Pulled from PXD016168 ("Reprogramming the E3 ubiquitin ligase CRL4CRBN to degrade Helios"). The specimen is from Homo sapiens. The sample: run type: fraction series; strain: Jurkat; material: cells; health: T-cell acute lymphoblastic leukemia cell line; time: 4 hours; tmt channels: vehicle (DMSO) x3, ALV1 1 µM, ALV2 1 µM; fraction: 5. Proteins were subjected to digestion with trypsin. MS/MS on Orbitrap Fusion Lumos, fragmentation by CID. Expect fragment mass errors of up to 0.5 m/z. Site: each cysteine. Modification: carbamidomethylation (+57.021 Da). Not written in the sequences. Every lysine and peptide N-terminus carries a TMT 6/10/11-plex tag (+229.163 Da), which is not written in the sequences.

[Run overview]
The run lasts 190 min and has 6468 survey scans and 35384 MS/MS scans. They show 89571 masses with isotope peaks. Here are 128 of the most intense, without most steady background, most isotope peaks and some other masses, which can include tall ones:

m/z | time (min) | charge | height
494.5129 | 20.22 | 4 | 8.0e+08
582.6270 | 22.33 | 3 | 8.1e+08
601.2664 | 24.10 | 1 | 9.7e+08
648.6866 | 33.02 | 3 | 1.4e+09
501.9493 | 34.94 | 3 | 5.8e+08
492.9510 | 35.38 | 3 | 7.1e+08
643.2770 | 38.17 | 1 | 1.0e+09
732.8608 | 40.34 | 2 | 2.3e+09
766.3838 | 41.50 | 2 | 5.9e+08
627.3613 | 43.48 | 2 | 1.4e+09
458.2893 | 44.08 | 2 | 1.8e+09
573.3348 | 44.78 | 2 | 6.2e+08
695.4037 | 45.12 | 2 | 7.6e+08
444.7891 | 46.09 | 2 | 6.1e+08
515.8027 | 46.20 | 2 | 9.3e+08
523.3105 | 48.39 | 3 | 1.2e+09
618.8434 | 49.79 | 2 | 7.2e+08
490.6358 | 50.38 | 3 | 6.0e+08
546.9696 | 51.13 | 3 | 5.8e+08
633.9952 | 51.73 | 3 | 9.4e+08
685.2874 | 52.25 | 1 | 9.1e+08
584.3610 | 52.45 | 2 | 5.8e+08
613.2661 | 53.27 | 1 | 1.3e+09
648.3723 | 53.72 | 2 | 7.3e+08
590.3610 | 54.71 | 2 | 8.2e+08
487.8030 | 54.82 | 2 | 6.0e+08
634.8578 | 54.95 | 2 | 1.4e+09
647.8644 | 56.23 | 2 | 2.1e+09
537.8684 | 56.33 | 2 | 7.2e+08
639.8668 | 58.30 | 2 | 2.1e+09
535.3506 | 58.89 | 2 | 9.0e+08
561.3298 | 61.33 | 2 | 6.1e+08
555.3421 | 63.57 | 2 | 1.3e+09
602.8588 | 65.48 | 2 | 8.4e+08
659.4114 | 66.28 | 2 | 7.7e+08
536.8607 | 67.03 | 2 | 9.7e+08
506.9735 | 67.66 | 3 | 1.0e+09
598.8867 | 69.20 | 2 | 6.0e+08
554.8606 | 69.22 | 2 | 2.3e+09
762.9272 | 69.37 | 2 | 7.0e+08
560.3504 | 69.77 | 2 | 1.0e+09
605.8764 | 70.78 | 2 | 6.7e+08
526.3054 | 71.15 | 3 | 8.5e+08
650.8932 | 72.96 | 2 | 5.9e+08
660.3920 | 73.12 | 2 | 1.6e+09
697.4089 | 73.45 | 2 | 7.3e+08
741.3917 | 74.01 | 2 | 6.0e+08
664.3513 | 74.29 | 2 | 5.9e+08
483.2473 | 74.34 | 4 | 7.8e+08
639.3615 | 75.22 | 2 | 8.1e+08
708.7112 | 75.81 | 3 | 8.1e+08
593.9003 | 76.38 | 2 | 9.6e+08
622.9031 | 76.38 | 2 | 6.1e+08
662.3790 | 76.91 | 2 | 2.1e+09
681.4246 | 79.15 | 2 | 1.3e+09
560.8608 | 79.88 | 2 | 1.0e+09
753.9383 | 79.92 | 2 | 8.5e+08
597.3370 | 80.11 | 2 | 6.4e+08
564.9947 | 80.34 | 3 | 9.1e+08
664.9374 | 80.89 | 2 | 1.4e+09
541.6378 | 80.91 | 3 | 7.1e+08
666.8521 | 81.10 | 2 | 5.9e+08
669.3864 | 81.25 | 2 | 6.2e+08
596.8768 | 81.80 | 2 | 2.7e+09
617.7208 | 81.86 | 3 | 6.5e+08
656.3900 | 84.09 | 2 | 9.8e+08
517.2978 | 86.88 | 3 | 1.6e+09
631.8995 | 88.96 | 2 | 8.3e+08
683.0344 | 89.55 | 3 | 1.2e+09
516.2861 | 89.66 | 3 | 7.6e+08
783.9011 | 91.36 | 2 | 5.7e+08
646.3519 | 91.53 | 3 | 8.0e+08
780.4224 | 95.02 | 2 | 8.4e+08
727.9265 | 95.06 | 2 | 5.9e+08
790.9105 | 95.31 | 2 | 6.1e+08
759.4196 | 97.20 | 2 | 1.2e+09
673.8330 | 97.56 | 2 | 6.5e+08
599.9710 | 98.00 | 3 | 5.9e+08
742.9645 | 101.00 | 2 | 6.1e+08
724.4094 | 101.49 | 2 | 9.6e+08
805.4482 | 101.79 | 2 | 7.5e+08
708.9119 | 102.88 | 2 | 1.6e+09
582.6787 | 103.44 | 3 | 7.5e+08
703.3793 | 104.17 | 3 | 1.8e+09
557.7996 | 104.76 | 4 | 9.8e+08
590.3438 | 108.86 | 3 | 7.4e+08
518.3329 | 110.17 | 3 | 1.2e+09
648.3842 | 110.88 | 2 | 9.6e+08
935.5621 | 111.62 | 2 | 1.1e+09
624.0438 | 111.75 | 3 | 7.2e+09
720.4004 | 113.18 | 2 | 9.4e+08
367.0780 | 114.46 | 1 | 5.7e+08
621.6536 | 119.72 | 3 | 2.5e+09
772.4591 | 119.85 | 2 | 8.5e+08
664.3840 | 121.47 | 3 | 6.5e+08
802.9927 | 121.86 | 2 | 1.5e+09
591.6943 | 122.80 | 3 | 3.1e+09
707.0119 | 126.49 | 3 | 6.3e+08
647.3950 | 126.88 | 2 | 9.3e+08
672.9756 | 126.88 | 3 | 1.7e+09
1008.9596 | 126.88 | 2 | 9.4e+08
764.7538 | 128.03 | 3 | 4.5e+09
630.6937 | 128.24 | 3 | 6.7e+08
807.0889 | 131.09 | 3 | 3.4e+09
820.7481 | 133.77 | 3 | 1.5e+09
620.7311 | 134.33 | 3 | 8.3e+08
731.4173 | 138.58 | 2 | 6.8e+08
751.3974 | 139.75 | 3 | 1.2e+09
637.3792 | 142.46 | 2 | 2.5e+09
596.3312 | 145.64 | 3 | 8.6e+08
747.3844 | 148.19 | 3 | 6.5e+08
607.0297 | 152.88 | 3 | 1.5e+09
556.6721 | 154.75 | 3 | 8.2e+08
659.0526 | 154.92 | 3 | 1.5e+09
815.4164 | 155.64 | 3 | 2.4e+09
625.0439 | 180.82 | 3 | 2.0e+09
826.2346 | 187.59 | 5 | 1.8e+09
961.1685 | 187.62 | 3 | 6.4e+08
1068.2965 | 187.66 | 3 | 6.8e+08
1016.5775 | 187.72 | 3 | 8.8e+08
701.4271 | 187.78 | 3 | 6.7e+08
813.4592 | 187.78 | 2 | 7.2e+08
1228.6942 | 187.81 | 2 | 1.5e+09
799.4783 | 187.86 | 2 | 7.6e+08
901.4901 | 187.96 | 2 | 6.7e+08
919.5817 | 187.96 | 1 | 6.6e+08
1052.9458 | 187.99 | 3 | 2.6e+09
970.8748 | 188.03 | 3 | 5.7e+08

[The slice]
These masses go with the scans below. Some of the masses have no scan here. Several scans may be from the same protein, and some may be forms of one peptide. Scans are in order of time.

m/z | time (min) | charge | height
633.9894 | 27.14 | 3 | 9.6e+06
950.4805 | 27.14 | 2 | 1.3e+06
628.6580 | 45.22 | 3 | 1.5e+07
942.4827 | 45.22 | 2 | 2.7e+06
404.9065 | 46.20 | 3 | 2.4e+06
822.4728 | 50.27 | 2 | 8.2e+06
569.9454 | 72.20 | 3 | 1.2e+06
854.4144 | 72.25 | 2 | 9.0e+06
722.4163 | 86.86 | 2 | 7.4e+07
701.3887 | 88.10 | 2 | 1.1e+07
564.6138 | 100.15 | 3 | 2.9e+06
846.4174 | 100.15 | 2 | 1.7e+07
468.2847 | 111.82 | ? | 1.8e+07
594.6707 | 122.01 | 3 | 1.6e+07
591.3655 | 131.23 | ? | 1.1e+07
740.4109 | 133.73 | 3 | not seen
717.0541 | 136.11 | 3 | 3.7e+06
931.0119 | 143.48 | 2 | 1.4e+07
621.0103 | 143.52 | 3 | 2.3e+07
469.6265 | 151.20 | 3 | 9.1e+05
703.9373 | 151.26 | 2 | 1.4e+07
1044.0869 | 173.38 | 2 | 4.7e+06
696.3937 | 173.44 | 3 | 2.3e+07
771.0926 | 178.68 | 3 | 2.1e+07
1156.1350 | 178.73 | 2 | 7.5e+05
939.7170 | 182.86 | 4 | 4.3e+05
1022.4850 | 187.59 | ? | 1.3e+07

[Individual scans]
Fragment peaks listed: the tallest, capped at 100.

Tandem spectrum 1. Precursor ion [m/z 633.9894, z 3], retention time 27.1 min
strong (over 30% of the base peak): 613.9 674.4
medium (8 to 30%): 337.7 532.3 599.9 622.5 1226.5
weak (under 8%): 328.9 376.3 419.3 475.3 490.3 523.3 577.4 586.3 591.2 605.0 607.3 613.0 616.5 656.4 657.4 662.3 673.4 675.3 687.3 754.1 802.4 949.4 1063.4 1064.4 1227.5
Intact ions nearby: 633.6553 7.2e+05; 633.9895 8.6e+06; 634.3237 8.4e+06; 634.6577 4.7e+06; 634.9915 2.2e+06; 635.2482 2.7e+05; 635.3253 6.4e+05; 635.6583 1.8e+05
Shortlist: {"QEVTDM(+15.99)NYPSNK": 0.99}
Protein: NAD-dependent protein deacetylase sirtuin-1 (SIRT1, Q96EB6)
Fragment matches: 613.9 is b8++ | 674.4 is y4 | 337.7 is y4++ | 1226.5 is b8 | 532.3 is b7++ | 675.3 is y4 M+1 | 1063.4 is b7 | 577.4 is y3 | 656.4 is y4-H2O | 490.3 is y2 | 419.3 is y5++ | 1227.5 is b8 M+1 | 376.3 is y1 | 586.3 is b3 | 802.4 is b5 | 949.4 is b6 | 1064.4 is b7 M+1 | 687.3 is b4

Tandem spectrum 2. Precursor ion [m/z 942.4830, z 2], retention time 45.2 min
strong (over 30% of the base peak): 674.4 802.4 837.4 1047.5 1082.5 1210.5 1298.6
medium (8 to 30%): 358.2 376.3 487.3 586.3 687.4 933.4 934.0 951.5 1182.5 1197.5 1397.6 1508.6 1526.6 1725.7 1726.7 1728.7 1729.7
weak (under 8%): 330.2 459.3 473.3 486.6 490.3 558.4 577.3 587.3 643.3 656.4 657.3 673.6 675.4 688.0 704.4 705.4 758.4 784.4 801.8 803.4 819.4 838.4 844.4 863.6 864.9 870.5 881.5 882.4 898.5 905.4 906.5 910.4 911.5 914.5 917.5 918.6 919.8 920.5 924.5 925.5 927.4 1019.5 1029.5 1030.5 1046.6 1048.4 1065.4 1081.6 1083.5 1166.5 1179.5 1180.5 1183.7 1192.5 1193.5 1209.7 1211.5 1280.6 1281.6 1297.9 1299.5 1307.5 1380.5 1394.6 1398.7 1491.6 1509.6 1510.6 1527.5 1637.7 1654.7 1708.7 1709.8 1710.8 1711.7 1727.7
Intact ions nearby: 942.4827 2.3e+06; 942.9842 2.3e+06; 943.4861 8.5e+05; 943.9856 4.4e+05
Relative to scan 1, this peptide measures about 15.99 Da lighter. The peaks in common include scan 1's b3, b4, b5, y1, y2, y3 and y4. Moved by the same mass: scan 1's b6 to 933.4, b7 to 1047.5, b8 to 1210.5.
Shortlist: {"QEVTDMNYPSNK": 0.99}
Protein: NAD-dependent protein deacetylase sirtuin-1 (SIRT1, Q96EB6)
Fragment matches: 674.4 is y4 | 802.4 is b5 | 1082.5 is y7 | 1210.5 is b8 | 1047.5 is b7 | 1298.6 is y9 | 837.4 is y5 | 487.3 is b2 | 1526.6 is y11 | 586.3 is b3 | 1397.6 is y10 | 1197.5 is y8 | 1182.5 is a8 | 933.4 is b6 | 687.4 is b4 | 1508.6 is b11 | 951.5 is y6 | 358.2 is b1 | 376.3 is y1 | 1509.6 is b11 M+1 | 1211.5 is b8 M+1 | 1083.5 is y7 M+1 | 1065.4 is y7-NH3 | 459.3 is a2 | 803.4 is b5 M+1 | 490.3 is y2 | 577.3 is y3 | 784.4 is b5-H2O | 330.2 is a1 | 1048.4 is b7 M+1 | 1299.5 is y9 M+1 | 675.4 is y4 M+1 | 656.4 is y4-H2O | 558.4 is a3 | 1394.6 is b10 | 1179.5 is y8-H2O | 1281.6 is y9-NH3 | 838.4 is y5 M+1 | 1527.5 is y11 M+1 | 1019.5 is a7 | 819.4 is y5-H2O | 1193.5 is b8-NH3 | 1398.7 is y10 M+1 | 1192.5 is b8-H2O | 587.3 is b3 M+1 | 1029.5 is b7-H2O | 1307.5 is b9

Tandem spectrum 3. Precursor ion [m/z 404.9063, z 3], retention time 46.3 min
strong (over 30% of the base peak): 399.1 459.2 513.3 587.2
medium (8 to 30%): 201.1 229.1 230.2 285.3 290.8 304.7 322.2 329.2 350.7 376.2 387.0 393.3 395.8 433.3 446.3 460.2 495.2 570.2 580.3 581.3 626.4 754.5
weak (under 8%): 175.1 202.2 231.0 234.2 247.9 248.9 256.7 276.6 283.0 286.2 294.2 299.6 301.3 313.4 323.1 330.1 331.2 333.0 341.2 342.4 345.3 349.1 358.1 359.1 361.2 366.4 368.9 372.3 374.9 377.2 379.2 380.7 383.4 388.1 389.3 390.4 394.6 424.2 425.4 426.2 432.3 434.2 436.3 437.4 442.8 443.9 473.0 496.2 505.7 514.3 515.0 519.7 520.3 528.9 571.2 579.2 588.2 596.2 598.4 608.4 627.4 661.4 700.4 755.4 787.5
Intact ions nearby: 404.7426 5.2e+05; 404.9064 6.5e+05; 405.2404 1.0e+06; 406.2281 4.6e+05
Shortlist: {"VPSLQHFR": 0.99}
Protein: Transcription factor AP-4 (TFAP4, Q01664)
Fragment matches: 399.1 is parent-H2O+++ | 459.2 is y3 | 513.3 is b3 | 587.2 is y4 | 626.4 is b4 | 322.2 is y2 | 495.2 is b3-H2O | 230.2 is y3++ | 754.5 is b5 | 446.3 is b6++ | 304.7 is b4-H2O++ | 329.2 is b1 | 350.7 is y5++ | 570.2 is y4-NH3 | 460.2 is y3 M+1 | 514.3 is b3 M+1 | 442.8 is y7++ | 588.2 is y4 M+1 | 627.4 is b4 M+1 | 519.7 is b7++ | 175.1 is y1 | 496.2 is b3-H2O M+1 | 294.2 is y4++ | 755.4 is b5 M+1 | 700.4 is y5 | 571.2 is y4-NH3 M+1

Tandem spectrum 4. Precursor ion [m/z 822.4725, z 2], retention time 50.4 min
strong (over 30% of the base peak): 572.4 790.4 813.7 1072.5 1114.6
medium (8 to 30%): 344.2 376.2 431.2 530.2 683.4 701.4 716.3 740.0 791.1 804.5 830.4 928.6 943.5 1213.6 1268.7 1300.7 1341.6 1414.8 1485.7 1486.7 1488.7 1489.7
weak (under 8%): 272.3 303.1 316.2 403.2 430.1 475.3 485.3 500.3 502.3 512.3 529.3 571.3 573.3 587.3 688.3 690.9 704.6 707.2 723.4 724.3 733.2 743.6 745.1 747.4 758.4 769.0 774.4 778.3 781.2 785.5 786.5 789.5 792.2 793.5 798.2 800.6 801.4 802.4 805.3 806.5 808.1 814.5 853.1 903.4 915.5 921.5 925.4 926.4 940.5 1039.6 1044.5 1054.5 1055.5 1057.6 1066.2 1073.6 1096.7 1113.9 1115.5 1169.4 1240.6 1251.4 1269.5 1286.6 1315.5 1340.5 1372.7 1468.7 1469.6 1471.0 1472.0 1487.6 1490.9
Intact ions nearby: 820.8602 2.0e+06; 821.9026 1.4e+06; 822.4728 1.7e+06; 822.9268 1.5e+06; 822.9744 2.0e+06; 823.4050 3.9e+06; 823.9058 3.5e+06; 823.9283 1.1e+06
Shortlist: {"NSVGENIEPVK": 0.99}
Protein: PMS1 protein homolog 1 (PMS1, P54277)
Fragment matches: 572.4 is y3 | 1072.5 is b8 | 813.7 is parent-H2O++ | 1114.6 is y8 | 943.5 is b7 | 376.2 is y1 | 701.4 is y4 | 830.4 is b6 | 716.3 is b5 | 928.6 is y6 | 1268.7 is b10 | 431.2 is b2 | 530.2 is b3 | 1300.7 is y10 | 1213.6 is y9 | 683.4 is y4-H2O | 344.2 is b1 | 587.3 is b4 | 1057.6 is y7 | 1115.5 is y8 M+1 | 1044.5 is a8 | 502.3 is a3 | 1055.5 is b8-NH3 | 403.2 is a2 | 915.5 is a7 | 512.3 is b3-H2O | 475.3 is y2 | 1073.6 is b8 M+1 | 1169.4 is b9 | 688.3 is a5 | 1054.5 is b8-H2O | 1269.5 is b10 M+1 | 529.3 is y7++ | 926.4 is b7-NH3 | 1039.6 is y7-H2O | 925.4 is b7-H2O | 573.3 is y3 M+1

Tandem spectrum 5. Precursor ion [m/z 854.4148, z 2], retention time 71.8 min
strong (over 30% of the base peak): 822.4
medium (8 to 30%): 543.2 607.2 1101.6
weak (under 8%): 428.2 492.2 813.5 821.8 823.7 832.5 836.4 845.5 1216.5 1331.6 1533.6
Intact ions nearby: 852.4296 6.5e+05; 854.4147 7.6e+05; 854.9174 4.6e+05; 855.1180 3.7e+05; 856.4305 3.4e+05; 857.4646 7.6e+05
Shortlist: {"M(+15.99)DDPTVNWSIER": 0.90}
Protein: Eukaryotic peptide chain release factor GTP-binding subunit ERF3B (GSPT2, Q8IYD1)
Fragment matches: 1101.6 is y9 | 543.2 is y9-NH3++ | 607.2 is b3 | 1216.5 is y10 | 845.5 is parent-H2O++ | 492.2 is b2 | 1533.6 is b11 | 1331.6 is y11

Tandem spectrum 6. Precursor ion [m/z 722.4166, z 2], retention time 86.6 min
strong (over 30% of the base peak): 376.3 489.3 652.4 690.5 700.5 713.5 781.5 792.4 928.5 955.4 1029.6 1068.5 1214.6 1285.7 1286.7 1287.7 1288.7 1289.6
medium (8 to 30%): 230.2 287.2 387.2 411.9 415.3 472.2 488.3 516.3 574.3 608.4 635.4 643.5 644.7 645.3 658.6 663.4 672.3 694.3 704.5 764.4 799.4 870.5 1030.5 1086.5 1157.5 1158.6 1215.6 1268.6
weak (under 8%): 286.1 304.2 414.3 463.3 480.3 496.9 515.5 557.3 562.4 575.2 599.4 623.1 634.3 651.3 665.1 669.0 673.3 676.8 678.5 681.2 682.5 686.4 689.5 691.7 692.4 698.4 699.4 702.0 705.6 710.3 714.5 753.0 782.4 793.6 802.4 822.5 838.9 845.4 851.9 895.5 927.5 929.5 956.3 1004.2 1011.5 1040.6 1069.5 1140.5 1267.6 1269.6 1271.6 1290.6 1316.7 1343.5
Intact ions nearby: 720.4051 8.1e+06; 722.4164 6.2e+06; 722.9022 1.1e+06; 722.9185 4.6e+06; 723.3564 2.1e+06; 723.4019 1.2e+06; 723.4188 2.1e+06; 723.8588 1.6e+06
Shortlist: {"GQTFEYLK": 0.99}
Protein: VIP36-like protein (LMAN2L, Q9H0V9)
Fragment matches: 713.5 is parent-H2O++ | 792.4 is b5 | 652.4 is y3 | 1068.5 is b7 | 376.3 is y1 | 928.5 is y5 | 955.4 is b6 | 1029.6 is y6 | 489.3 is y2 | 781.5 is y4 | 663.4 is b4 | 415.3 is b2 | 516.3 is b3 | 1030.5 is y6 M+1 | 645.3 is b4-H2O | 387.2 is a2 | 488.3 is a3 | 1157.5 is y7 | 764.4 is y4-NH3 or a5 | 287.2 is b1 | 635.4 is y3-NH3 or a4 | 1040.6 is a7 | 927.5 is a6 | 1069.5 is b7 M+1 | 1140.5 is y7-NH3 | 634.3 is y3-H2O | 793.6 is b5 M+1 | 782.4 is y4 M+1 | 929.5 is y5 M+1 | 956.3 is b6 M+1 | 1011.5 is y6-H2O

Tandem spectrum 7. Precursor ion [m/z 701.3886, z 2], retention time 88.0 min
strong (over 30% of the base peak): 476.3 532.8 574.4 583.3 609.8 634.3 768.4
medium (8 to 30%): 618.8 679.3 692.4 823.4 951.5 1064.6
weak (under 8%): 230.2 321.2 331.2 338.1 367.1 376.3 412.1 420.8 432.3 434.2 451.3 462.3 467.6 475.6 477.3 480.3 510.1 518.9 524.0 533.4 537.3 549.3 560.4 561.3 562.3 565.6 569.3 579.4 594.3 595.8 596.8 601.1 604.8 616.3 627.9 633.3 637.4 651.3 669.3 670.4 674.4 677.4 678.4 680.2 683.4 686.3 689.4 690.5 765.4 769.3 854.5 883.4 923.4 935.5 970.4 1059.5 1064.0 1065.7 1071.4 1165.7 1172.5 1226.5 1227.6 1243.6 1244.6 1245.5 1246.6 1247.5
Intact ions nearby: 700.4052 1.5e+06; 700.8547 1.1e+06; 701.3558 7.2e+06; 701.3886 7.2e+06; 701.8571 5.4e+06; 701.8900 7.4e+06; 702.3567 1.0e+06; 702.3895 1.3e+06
Shortlist: {"HLNTQQLTAF": 0.99}
Protein: Exosome complex component 10 (EXOSC10, Q01780)
Fragment matches: 532.8 is b7++ | 583.3 is b8++ | 476.3 is b6++ | 1064.6 is b7 | 618.8 is b9++ | 692.4 is parent-H2O++ | 951.5 is b6 | 823.4 is b5 | 561.3 is y5-H2O | 678.4 is b4-NH3 | 338.1 is y3 | 451.3 is y4 | 594.3 is b3 | 480.3 is b2 | 579.4 is y5 | 1065.7 is b7 M+1

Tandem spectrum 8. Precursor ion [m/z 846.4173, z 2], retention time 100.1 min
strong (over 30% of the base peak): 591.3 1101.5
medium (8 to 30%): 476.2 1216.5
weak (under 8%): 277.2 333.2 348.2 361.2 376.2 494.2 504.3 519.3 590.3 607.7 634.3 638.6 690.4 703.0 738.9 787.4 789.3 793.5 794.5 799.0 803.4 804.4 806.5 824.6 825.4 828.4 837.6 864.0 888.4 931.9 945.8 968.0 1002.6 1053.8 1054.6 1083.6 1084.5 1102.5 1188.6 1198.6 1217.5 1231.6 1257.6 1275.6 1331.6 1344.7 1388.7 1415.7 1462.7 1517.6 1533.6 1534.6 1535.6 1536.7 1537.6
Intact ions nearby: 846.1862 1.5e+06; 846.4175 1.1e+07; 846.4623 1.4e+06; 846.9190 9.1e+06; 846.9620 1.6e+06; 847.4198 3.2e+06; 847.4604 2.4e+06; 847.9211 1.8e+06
Relative to scan 5, this peptide measures about 16.00 Da lighter. Shared peaks include that scan's y9, y10 and y11. Shifted by that mass: scan 5's b2 to 476.2, b3 to 591.3, b11 to 1517.6.
Shortlist: {"MDDPTVNWSIER": 0.99}
Protein: Eukaryotic peptide chain release factor GTP-binding subunit ERF3B (GSPT2, Q8IYD1)
Fragment matches: 1101.5 is y9 | 591.3 is b3 | 1216.5 is y10 | 476.2 is b2 | 1102.5 is y9 M+1 | 1002.6 is b7 | 1331.6 is y11 | 1517.6 is b11 | 837.6 is parent-H2O++ | 888.4 is b6 | 361.2 is b1 | 1188.6 is b8 | 1275.6 is b9 | 1217.5 is y10 M+1 | 333.2 is a1 | 504.3 is y4 | 1388.7 is b10 | 1257.6 is b9-H2O

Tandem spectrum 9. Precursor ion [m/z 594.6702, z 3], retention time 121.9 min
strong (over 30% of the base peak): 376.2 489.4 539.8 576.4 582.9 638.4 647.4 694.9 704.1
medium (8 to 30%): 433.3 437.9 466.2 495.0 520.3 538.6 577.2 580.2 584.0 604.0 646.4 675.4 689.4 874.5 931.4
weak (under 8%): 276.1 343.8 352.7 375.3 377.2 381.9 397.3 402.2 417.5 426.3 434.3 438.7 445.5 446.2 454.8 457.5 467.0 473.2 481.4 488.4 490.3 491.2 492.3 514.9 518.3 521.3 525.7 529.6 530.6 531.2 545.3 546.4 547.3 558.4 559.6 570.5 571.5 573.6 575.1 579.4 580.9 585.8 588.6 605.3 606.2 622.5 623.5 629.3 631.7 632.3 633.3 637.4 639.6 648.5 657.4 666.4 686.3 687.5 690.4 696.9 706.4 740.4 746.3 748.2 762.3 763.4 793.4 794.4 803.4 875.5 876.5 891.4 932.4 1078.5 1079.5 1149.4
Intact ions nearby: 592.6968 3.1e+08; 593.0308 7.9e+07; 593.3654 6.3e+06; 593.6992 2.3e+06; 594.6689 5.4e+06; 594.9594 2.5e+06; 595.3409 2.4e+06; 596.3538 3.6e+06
Shortlist: {"MQSINAGFQSLK": 0.99}
Protein: Transcription factor AP-4 (TFAP4, Q01664)
Fragment matches: 694.9 is b11-H2O++ | 376.2 is y1 | 647.4 is y10++ or b10++ | 704.1 is b11++ | 576.4 is y3 | 638.4 is b10-H2O++ or y10-H2O++ | 489.4 is y2 | 539.8 is b8++ | 931.4 is b7 | 466.2 is b7++ | 437.9 is b6++ | 689.4 is b4 | 604.0 is y9++ or b9++ | 874.5 is b6 | 1078.5 is b8 | 803.4 is b5 | 377.2 is y1 M+1 | 932.4 is b7 M+1 | 690.4 is b4 M+1 | 875.5 is b6 M+1 | 547.3 is y8++ | 454.8 is y6++ | 1079.5 is b8 M+1

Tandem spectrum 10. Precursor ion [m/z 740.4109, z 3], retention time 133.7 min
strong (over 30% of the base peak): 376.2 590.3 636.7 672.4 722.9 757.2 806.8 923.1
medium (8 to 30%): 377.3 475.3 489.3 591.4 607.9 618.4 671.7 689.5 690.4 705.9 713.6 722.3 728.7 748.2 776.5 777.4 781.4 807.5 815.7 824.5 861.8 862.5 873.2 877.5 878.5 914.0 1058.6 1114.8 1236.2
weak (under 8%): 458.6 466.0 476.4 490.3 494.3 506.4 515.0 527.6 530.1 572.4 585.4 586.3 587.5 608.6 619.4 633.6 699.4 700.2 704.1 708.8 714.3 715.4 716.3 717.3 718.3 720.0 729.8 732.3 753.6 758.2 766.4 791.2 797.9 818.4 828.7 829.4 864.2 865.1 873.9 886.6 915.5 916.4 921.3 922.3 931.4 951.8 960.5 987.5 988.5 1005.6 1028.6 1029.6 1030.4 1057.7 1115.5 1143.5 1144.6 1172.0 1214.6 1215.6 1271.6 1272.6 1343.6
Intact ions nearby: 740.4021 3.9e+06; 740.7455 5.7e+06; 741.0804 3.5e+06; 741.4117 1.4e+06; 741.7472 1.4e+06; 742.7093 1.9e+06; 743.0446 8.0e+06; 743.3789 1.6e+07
Shortlist: {"ELIENSLDAGATSVDVK": 0.99}
Protein: PMS1 protein homolog 1 (PMS1, P54277)
Fragment matches: 590.3 is y3 | 376.2 is y1 | 636.7 is b10++ | 689.5 is y4 | 591.4 is y3 M+1 | 776.5 is y5 | 475.3 is y2 | 671.7 is b11++ | 713.6 is b12-H2O++ | 1058.6 is y9-H2O | 722.3 is b12++ | 873.2 is b15++ | 690.4 is y4 M+1 | 377.3 is y1 M+1 | 777.4 is y5 M+1 | 607.9 is b9++ | 877.5 is y6 | 815.7 is b14++ | 1214.6 is b9 | 476.4 is y2 M+1 | 585.4 is b3 | 1215.6 is b9 M+1 | 1028.6 is b7 | 1005.6 is y8 | 586.3 is b3 M+1 | 915.5 is b6 | 1271.6 is b10

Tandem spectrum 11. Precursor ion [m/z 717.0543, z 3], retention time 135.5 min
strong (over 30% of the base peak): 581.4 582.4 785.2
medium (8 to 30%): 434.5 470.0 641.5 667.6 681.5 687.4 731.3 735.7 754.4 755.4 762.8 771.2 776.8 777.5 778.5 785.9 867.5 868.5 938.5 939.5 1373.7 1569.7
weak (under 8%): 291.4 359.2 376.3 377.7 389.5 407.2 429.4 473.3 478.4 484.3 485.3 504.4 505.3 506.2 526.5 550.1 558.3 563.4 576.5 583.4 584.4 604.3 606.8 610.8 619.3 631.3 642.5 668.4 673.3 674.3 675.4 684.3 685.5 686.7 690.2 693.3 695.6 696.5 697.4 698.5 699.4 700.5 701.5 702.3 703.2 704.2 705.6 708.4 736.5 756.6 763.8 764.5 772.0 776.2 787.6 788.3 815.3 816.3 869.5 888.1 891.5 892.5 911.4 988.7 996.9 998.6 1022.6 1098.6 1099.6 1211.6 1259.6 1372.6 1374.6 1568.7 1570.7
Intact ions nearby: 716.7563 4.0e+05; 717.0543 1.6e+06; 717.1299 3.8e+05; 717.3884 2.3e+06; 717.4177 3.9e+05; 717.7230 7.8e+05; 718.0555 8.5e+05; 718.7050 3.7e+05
Shortlist: {"EPQGIIACCNPVPPLVR": 0.99}
Protein: Exosome complex component 10 (EXOSC10, Q01780)
Fragment matches: 581.4 is y5 | 785.2 is b12++ | 582.4 is y5 M+1 | 735.7 is b11++ | 777.5 is y7 | 754.4 is b5 | 867.5 is b6 | 470.0 is b7++ | 938.5 is b7 | 939.5 is b7 M+1 | 434.5 is b6++ | 359.2 is b1 | 1372.6 is b10 | 484.3 is y4 | 1568.7 is b12 | 1098.6 is b8 | 698.5 is y12++ | 891.5 is y8 | 1211.6 is y10 | 563.4 is y5-H2O

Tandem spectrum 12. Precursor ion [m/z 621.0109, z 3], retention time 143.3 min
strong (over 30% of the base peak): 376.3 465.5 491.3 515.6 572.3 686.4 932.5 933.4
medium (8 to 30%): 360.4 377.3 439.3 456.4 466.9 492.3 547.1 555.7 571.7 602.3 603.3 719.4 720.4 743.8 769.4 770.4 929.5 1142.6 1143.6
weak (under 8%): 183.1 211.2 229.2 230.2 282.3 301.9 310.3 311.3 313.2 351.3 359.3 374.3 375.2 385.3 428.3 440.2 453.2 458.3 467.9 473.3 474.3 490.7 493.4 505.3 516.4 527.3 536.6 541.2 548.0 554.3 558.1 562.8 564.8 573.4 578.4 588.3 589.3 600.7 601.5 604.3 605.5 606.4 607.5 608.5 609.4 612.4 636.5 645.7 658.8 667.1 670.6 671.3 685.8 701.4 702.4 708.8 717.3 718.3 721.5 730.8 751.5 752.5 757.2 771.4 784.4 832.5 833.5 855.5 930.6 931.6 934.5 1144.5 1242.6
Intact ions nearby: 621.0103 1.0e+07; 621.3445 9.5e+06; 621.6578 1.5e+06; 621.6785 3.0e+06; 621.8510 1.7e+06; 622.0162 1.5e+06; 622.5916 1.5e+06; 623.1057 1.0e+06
Shortlist: {"QFTYYPLVEDK": 0.99}
Protein: Nuclear factor NF-kappa-B p100 subunit (NFKB2, Q00653)
Fragment matches: 515.6 is b6++ | 465.5 is y6++ | 932.5 is b5 | 376.3 is y1 | 491.3 is y2 | 571.7 is b7++ | 466.9 is b5++ | 602.3 is y3-H2O | 719.4 is y4 | 769.4 is b4 | 1142.6 is b7 | 377.3 is y1 M+1 | 360.4 is y4++ | 547.1 is y7++ | 929.5 is y6 | 456.4 is y6-H2O++ | 612.4 is b8-H2O++ | 685.8 is b9++ | 473.3 is y2-H2O | 832.5 is y5 | 606.4 is b3 | 589.3 is b3-NH3 | 474.3 is y2-H2O M+1

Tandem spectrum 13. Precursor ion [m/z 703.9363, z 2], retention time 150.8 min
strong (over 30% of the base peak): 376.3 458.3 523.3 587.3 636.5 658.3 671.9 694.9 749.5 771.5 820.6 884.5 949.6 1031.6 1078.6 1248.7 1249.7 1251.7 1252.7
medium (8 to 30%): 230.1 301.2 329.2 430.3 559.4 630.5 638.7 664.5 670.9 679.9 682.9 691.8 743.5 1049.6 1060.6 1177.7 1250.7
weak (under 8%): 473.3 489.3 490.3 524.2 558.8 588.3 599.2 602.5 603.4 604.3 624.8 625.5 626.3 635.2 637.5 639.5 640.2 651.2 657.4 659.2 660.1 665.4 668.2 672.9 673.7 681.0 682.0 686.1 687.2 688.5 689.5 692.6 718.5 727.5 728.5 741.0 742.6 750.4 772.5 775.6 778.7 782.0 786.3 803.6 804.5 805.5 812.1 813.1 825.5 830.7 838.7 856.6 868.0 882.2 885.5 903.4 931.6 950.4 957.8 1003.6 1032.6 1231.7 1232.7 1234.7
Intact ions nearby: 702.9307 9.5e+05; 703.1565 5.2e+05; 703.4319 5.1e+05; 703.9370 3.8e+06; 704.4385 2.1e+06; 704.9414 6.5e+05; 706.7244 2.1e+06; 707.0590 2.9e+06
Shortlist: {"VEEALLFK": 0.99}
Protein: PMS1 protein homolog 1 (PMS1, P54277)
Fragment matches: 771.5 is b5 | 523.3 is y2 | 884.5 is b6 | 1078.6 is y7 | 636.5 is y3 | 820.6 is y5 | 658.3 is b4 | 587.3 is b3 | 376.3 is y1 | 949.6 is y6 | 749.5 is y4 | 458.3 is b2 | 694.9 is parent-H2O++ | 1031.6 is b7 | 329.2 is b1 | 301.2 is a1 | 559.4 is a3 | 1060.6 is y7-H2O | 743.5 is a5 | 430.3 is a2 | 931.6 is y6-H2O | 1003.6 is a7 | 885.5 is b6 M+1 | 637.5 is y3 M+1 | 659.2 is b4 M+1 | 950.4 is y6 M+1 | 750.4 is y4 M+1 | 772.5 is b5 M+1 | 524.2 is y2 M+1 | 1032.6 is b7 M+1 | 803.6 is y5-NH3 | 588.3 is b3 M+1

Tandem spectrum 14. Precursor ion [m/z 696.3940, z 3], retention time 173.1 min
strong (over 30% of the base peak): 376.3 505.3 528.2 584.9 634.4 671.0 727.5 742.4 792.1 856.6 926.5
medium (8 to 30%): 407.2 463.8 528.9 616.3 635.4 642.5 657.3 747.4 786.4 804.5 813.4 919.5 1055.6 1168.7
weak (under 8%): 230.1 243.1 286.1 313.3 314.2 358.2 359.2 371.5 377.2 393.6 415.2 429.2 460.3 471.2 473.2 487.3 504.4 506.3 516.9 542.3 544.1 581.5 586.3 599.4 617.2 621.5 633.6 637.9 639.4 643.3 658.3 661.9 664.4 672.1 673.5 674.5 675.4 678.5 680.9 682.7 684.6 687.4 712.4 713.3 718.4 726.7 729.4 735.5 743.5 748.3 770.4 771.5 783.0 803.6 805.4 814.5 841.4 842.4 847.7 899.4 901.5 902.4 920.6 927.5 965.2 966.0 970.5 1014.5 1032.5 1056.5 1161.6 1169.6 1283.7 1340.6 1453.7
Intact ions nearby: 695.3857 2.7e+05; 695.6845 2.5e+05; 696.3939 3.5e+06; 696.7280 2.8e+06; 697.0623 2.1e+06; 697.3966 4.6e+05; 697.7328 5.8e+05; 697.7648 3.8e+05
Shortlist: {"ENLGVALEIDGLEEK": 0.99}
Protein: Coiled-coil domain-containing protein 167 (CCDC167, Q9P0B6)
Fragment matches: 727.5 is b12++ | 505.3 is y2 | 671.0 is b11++ | 634.4 is y3 | 792.1 is b13++ | 584.9 is b9++ | 528.2 is b8++ | 376.3 is y1 | 742.4 is b5 | 856.6 is b14++ | 926.5 is b7 | 804.5 is y5 | 1055.6 is b8 | 463.8 is b7++ | 919.5 is y6 | 813.4 is b6 | 616.3 is y3-H2O | 1168.7 is b9 | 635.4 is y3 M+1 | 747.4 is y4 | 407.2 is b6++ | 786.4 is y5-H2O | 642.5 is b10++ | 1340.6 is b11 | 506.3 is y2 M+1 | 516.9 is y7++ | 487.3 is y2-H2O | 927.5 is b7 M+1 | 1056.5 is b8 M+1 | 805.4 is y5 M+1 | 586.3 is b3 | 1032.5 is y7 | 743.5 is b5 M+1 | 920.6 is y6 M+1 | 1283.7 is b10 | 377.2 is y1 M+1 | 814.5 is b6 M+1 | 1169.6 is b9 M+1 | 901.5 is y6-H2O | 748.3 is y4 M+1 | 358.2 is y1-H2O | 718.4 is b12-H2O++ | 581.5 is y8++ | 637.9 is y9++ | 1453.7 is b12 | 460.3 is y6++ | 617.2 is y3-H2O M+1 | 673.5 is y10++ | 473.2 is b2 | 1161.6 is y8

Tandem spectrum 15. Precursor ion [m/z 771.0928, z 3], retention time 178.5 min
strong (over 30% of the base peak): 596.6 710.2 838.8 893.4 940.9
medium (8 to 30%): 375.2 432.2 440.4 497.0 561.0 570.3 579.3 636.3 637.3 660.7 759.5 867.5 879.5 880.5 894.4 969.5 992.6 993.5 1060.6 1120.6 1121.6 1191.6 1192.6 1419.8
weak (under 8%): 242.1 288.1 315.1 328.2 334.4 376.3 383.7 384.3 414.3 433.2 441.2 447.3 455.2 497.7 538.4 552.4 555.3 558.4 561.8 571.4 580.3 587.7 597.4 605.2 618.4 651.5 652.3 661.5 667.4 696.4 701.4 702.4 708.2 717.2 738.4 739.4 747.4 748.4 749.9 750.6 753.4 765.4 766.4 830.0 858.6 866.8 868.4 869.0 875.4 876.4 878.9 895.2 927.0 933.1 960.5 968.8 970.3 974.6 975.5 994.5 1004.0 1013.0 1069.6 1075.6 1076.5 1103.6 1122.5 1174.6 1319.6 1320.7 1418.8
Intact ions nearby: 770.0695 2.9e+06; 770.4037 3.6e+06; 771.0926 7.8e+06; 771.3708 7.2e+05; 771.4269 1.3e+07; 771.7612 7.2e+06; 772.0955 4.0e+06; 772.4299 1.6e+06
Shortlist: {"GPADPVLLQAQVQEGFGSLR": 0.99}
Protein: SAC3 domain-containing protein 1 (SAC3D1, A6NKF1)
Fragment matches: 710.2 is b12++ | 596.6 is b10++ or y11++ | 838.8 is b14++ | 940.9 is b16++ | 893.4 is y8 | 636.3 is y6 | 497.0 is y9++ or b8++ | 992.6 is b8 or y9 | 432.2 is y4 | 894.4 is y8 M+1 | 879.5 is b7 | 1120.6 is y10 or b9 | 440.4 is b7++ | 969.5 is b17++ | 570.3 is b4 | 1191.6 is y11 | 1192.6 is y11 M+1 | 660.7 is b11++ or y12++ | 637.3 is y6 M+1 | 579.3 is y5 | 561.0 is y10++ | 375.2 is y3 | 738.4 is a6 | 765.4 is y7 | 1418.8 is b12 | 433.2 is y4 M+1 | 747.4 is y7-H2O | 875.4 is y8-H2O | 580.3 is y5 M+1 | 571.4 is b4 M+1 | 288.1 is y2 | 414.3 is y4-H2O | 667.4 is b5 | 618.4 is y6-H2O | 455.2 is b3

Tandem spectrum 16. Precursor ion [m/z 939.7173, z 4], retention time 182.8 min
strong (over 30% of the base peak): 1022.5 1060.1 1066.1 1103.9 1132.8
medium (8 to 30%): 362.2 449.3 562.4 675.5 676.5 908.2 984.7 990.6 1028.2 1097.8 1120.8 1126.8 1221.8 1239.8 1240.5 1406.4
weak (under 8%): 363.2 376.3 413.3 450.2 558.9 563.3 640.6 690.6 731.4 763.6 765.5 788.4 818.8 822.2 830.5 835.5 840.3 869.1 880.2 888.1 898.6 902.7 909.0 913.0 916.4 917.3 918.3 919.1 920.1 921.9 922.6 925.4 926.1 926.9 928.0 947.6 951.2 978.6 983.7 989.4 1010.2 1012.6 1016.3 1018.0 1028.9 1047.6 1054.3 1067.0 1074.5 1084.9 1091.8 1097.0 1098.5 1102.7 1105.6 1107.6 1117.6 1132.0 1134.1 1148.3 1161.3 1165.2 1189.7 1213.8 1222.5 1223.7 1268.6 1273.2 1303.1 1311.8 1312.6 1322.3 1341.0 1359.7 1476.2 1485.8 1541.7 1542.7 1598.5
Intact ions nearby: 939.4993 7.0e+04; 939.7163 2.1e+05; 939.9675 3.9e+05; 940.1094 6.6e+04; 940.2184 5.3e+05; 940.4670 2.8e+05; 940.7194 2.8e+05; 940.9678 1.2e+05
Shortlist: none found

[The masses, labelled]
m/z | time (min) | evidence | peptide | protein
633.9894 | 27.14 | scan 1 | QEVTDM(+15.99)NYPSNK | SIRT1
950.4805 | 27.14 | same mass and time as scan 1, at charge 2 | QEVTDM(+15.99)NYPSNK | SIRT1
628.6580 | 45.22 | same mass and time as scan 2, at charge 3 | QEVTDMNYPSNK | SIRT1
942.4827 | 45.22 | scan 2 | QEVTDMNYPSNK | SIRT1
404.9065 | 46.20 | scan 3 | VPSLQHFR | TFAP4
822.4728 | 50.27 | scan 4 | NSVGENIEPVK | PMS1
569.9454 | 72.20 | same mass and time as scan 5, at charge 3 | M(+15.99)DDPTVNWSIER | GSPT2
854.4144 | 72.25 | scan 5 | M(+15.99)DDPTVNWSIER | GSPT2
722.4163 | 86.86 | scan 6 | GQTFEYLK | LMAN2L
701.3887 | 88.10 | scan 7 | HLNTQQLTAF | EXOSC10
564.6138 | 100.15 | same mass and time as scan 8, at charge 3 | MDDPTVNWSIER | GSPT2
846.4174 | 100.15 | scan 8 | MDDPTVNWSIER | GSPT2
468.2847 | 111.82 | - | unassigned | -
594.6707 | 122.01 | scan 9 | MQSINAGFQSLK | TFAP4
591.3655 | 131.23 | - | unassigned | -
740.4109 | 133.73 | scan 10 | ELIENSLDAGATSVDVK | PMS1
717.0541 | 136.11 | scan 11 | EPQGIIACCNPVPPLVR | EXOSC10
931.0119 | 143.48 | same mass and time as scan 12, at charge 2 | QFTYYPLVEDK | NFKB2
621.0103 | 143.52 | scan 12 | QFTYYPLVEDK | NFKB2
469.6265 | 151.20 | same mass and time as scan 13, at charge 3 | VEEALLFK | PMS1
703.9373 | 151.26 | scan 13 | VEEALLFK | PMS1
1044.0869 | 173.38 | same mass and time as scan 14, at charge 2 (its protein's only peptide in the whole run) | ENLGVALEIDGLEEK | CCDC167 (rests on one peptide)
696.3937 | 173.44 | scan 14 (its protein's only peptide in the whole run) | ENLGVALEIDGLEEK | CCDC167 (rests on one peptide)
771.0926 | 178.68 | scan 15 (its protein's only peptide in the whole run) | GPADPVLLQAQVQEGFGSLR | SAC3D1 (rests on one peptide)
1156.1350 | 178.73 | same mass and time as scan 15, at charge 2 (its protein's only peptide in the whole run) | GPADPVLLQAQVQEGFGSLR | SAC3D1 (rests on one peptide)
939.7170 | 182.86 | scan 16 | unassigned | -
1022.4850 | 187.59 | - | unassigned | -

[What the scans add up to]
- Scans 3 and 9: 2 peptides of Transcription factor AP-4 (TFAP4, Q01664). These scans cover residues 11-18 and 61-72 of its 338 residues.
- Scans 4, 10 and 13: 3 peptides of PMS1 protein homolog 1 (PMS1, P54277). These scans cover residues 27-43, 506-516 and 752-759 of its 932 residues.
- Scans 7 and 11: 2 peptides of Exosome complex component 10 (EXOSC10, Q01780). These scans cover residues 501-510 and 547-563 of its 885 residues.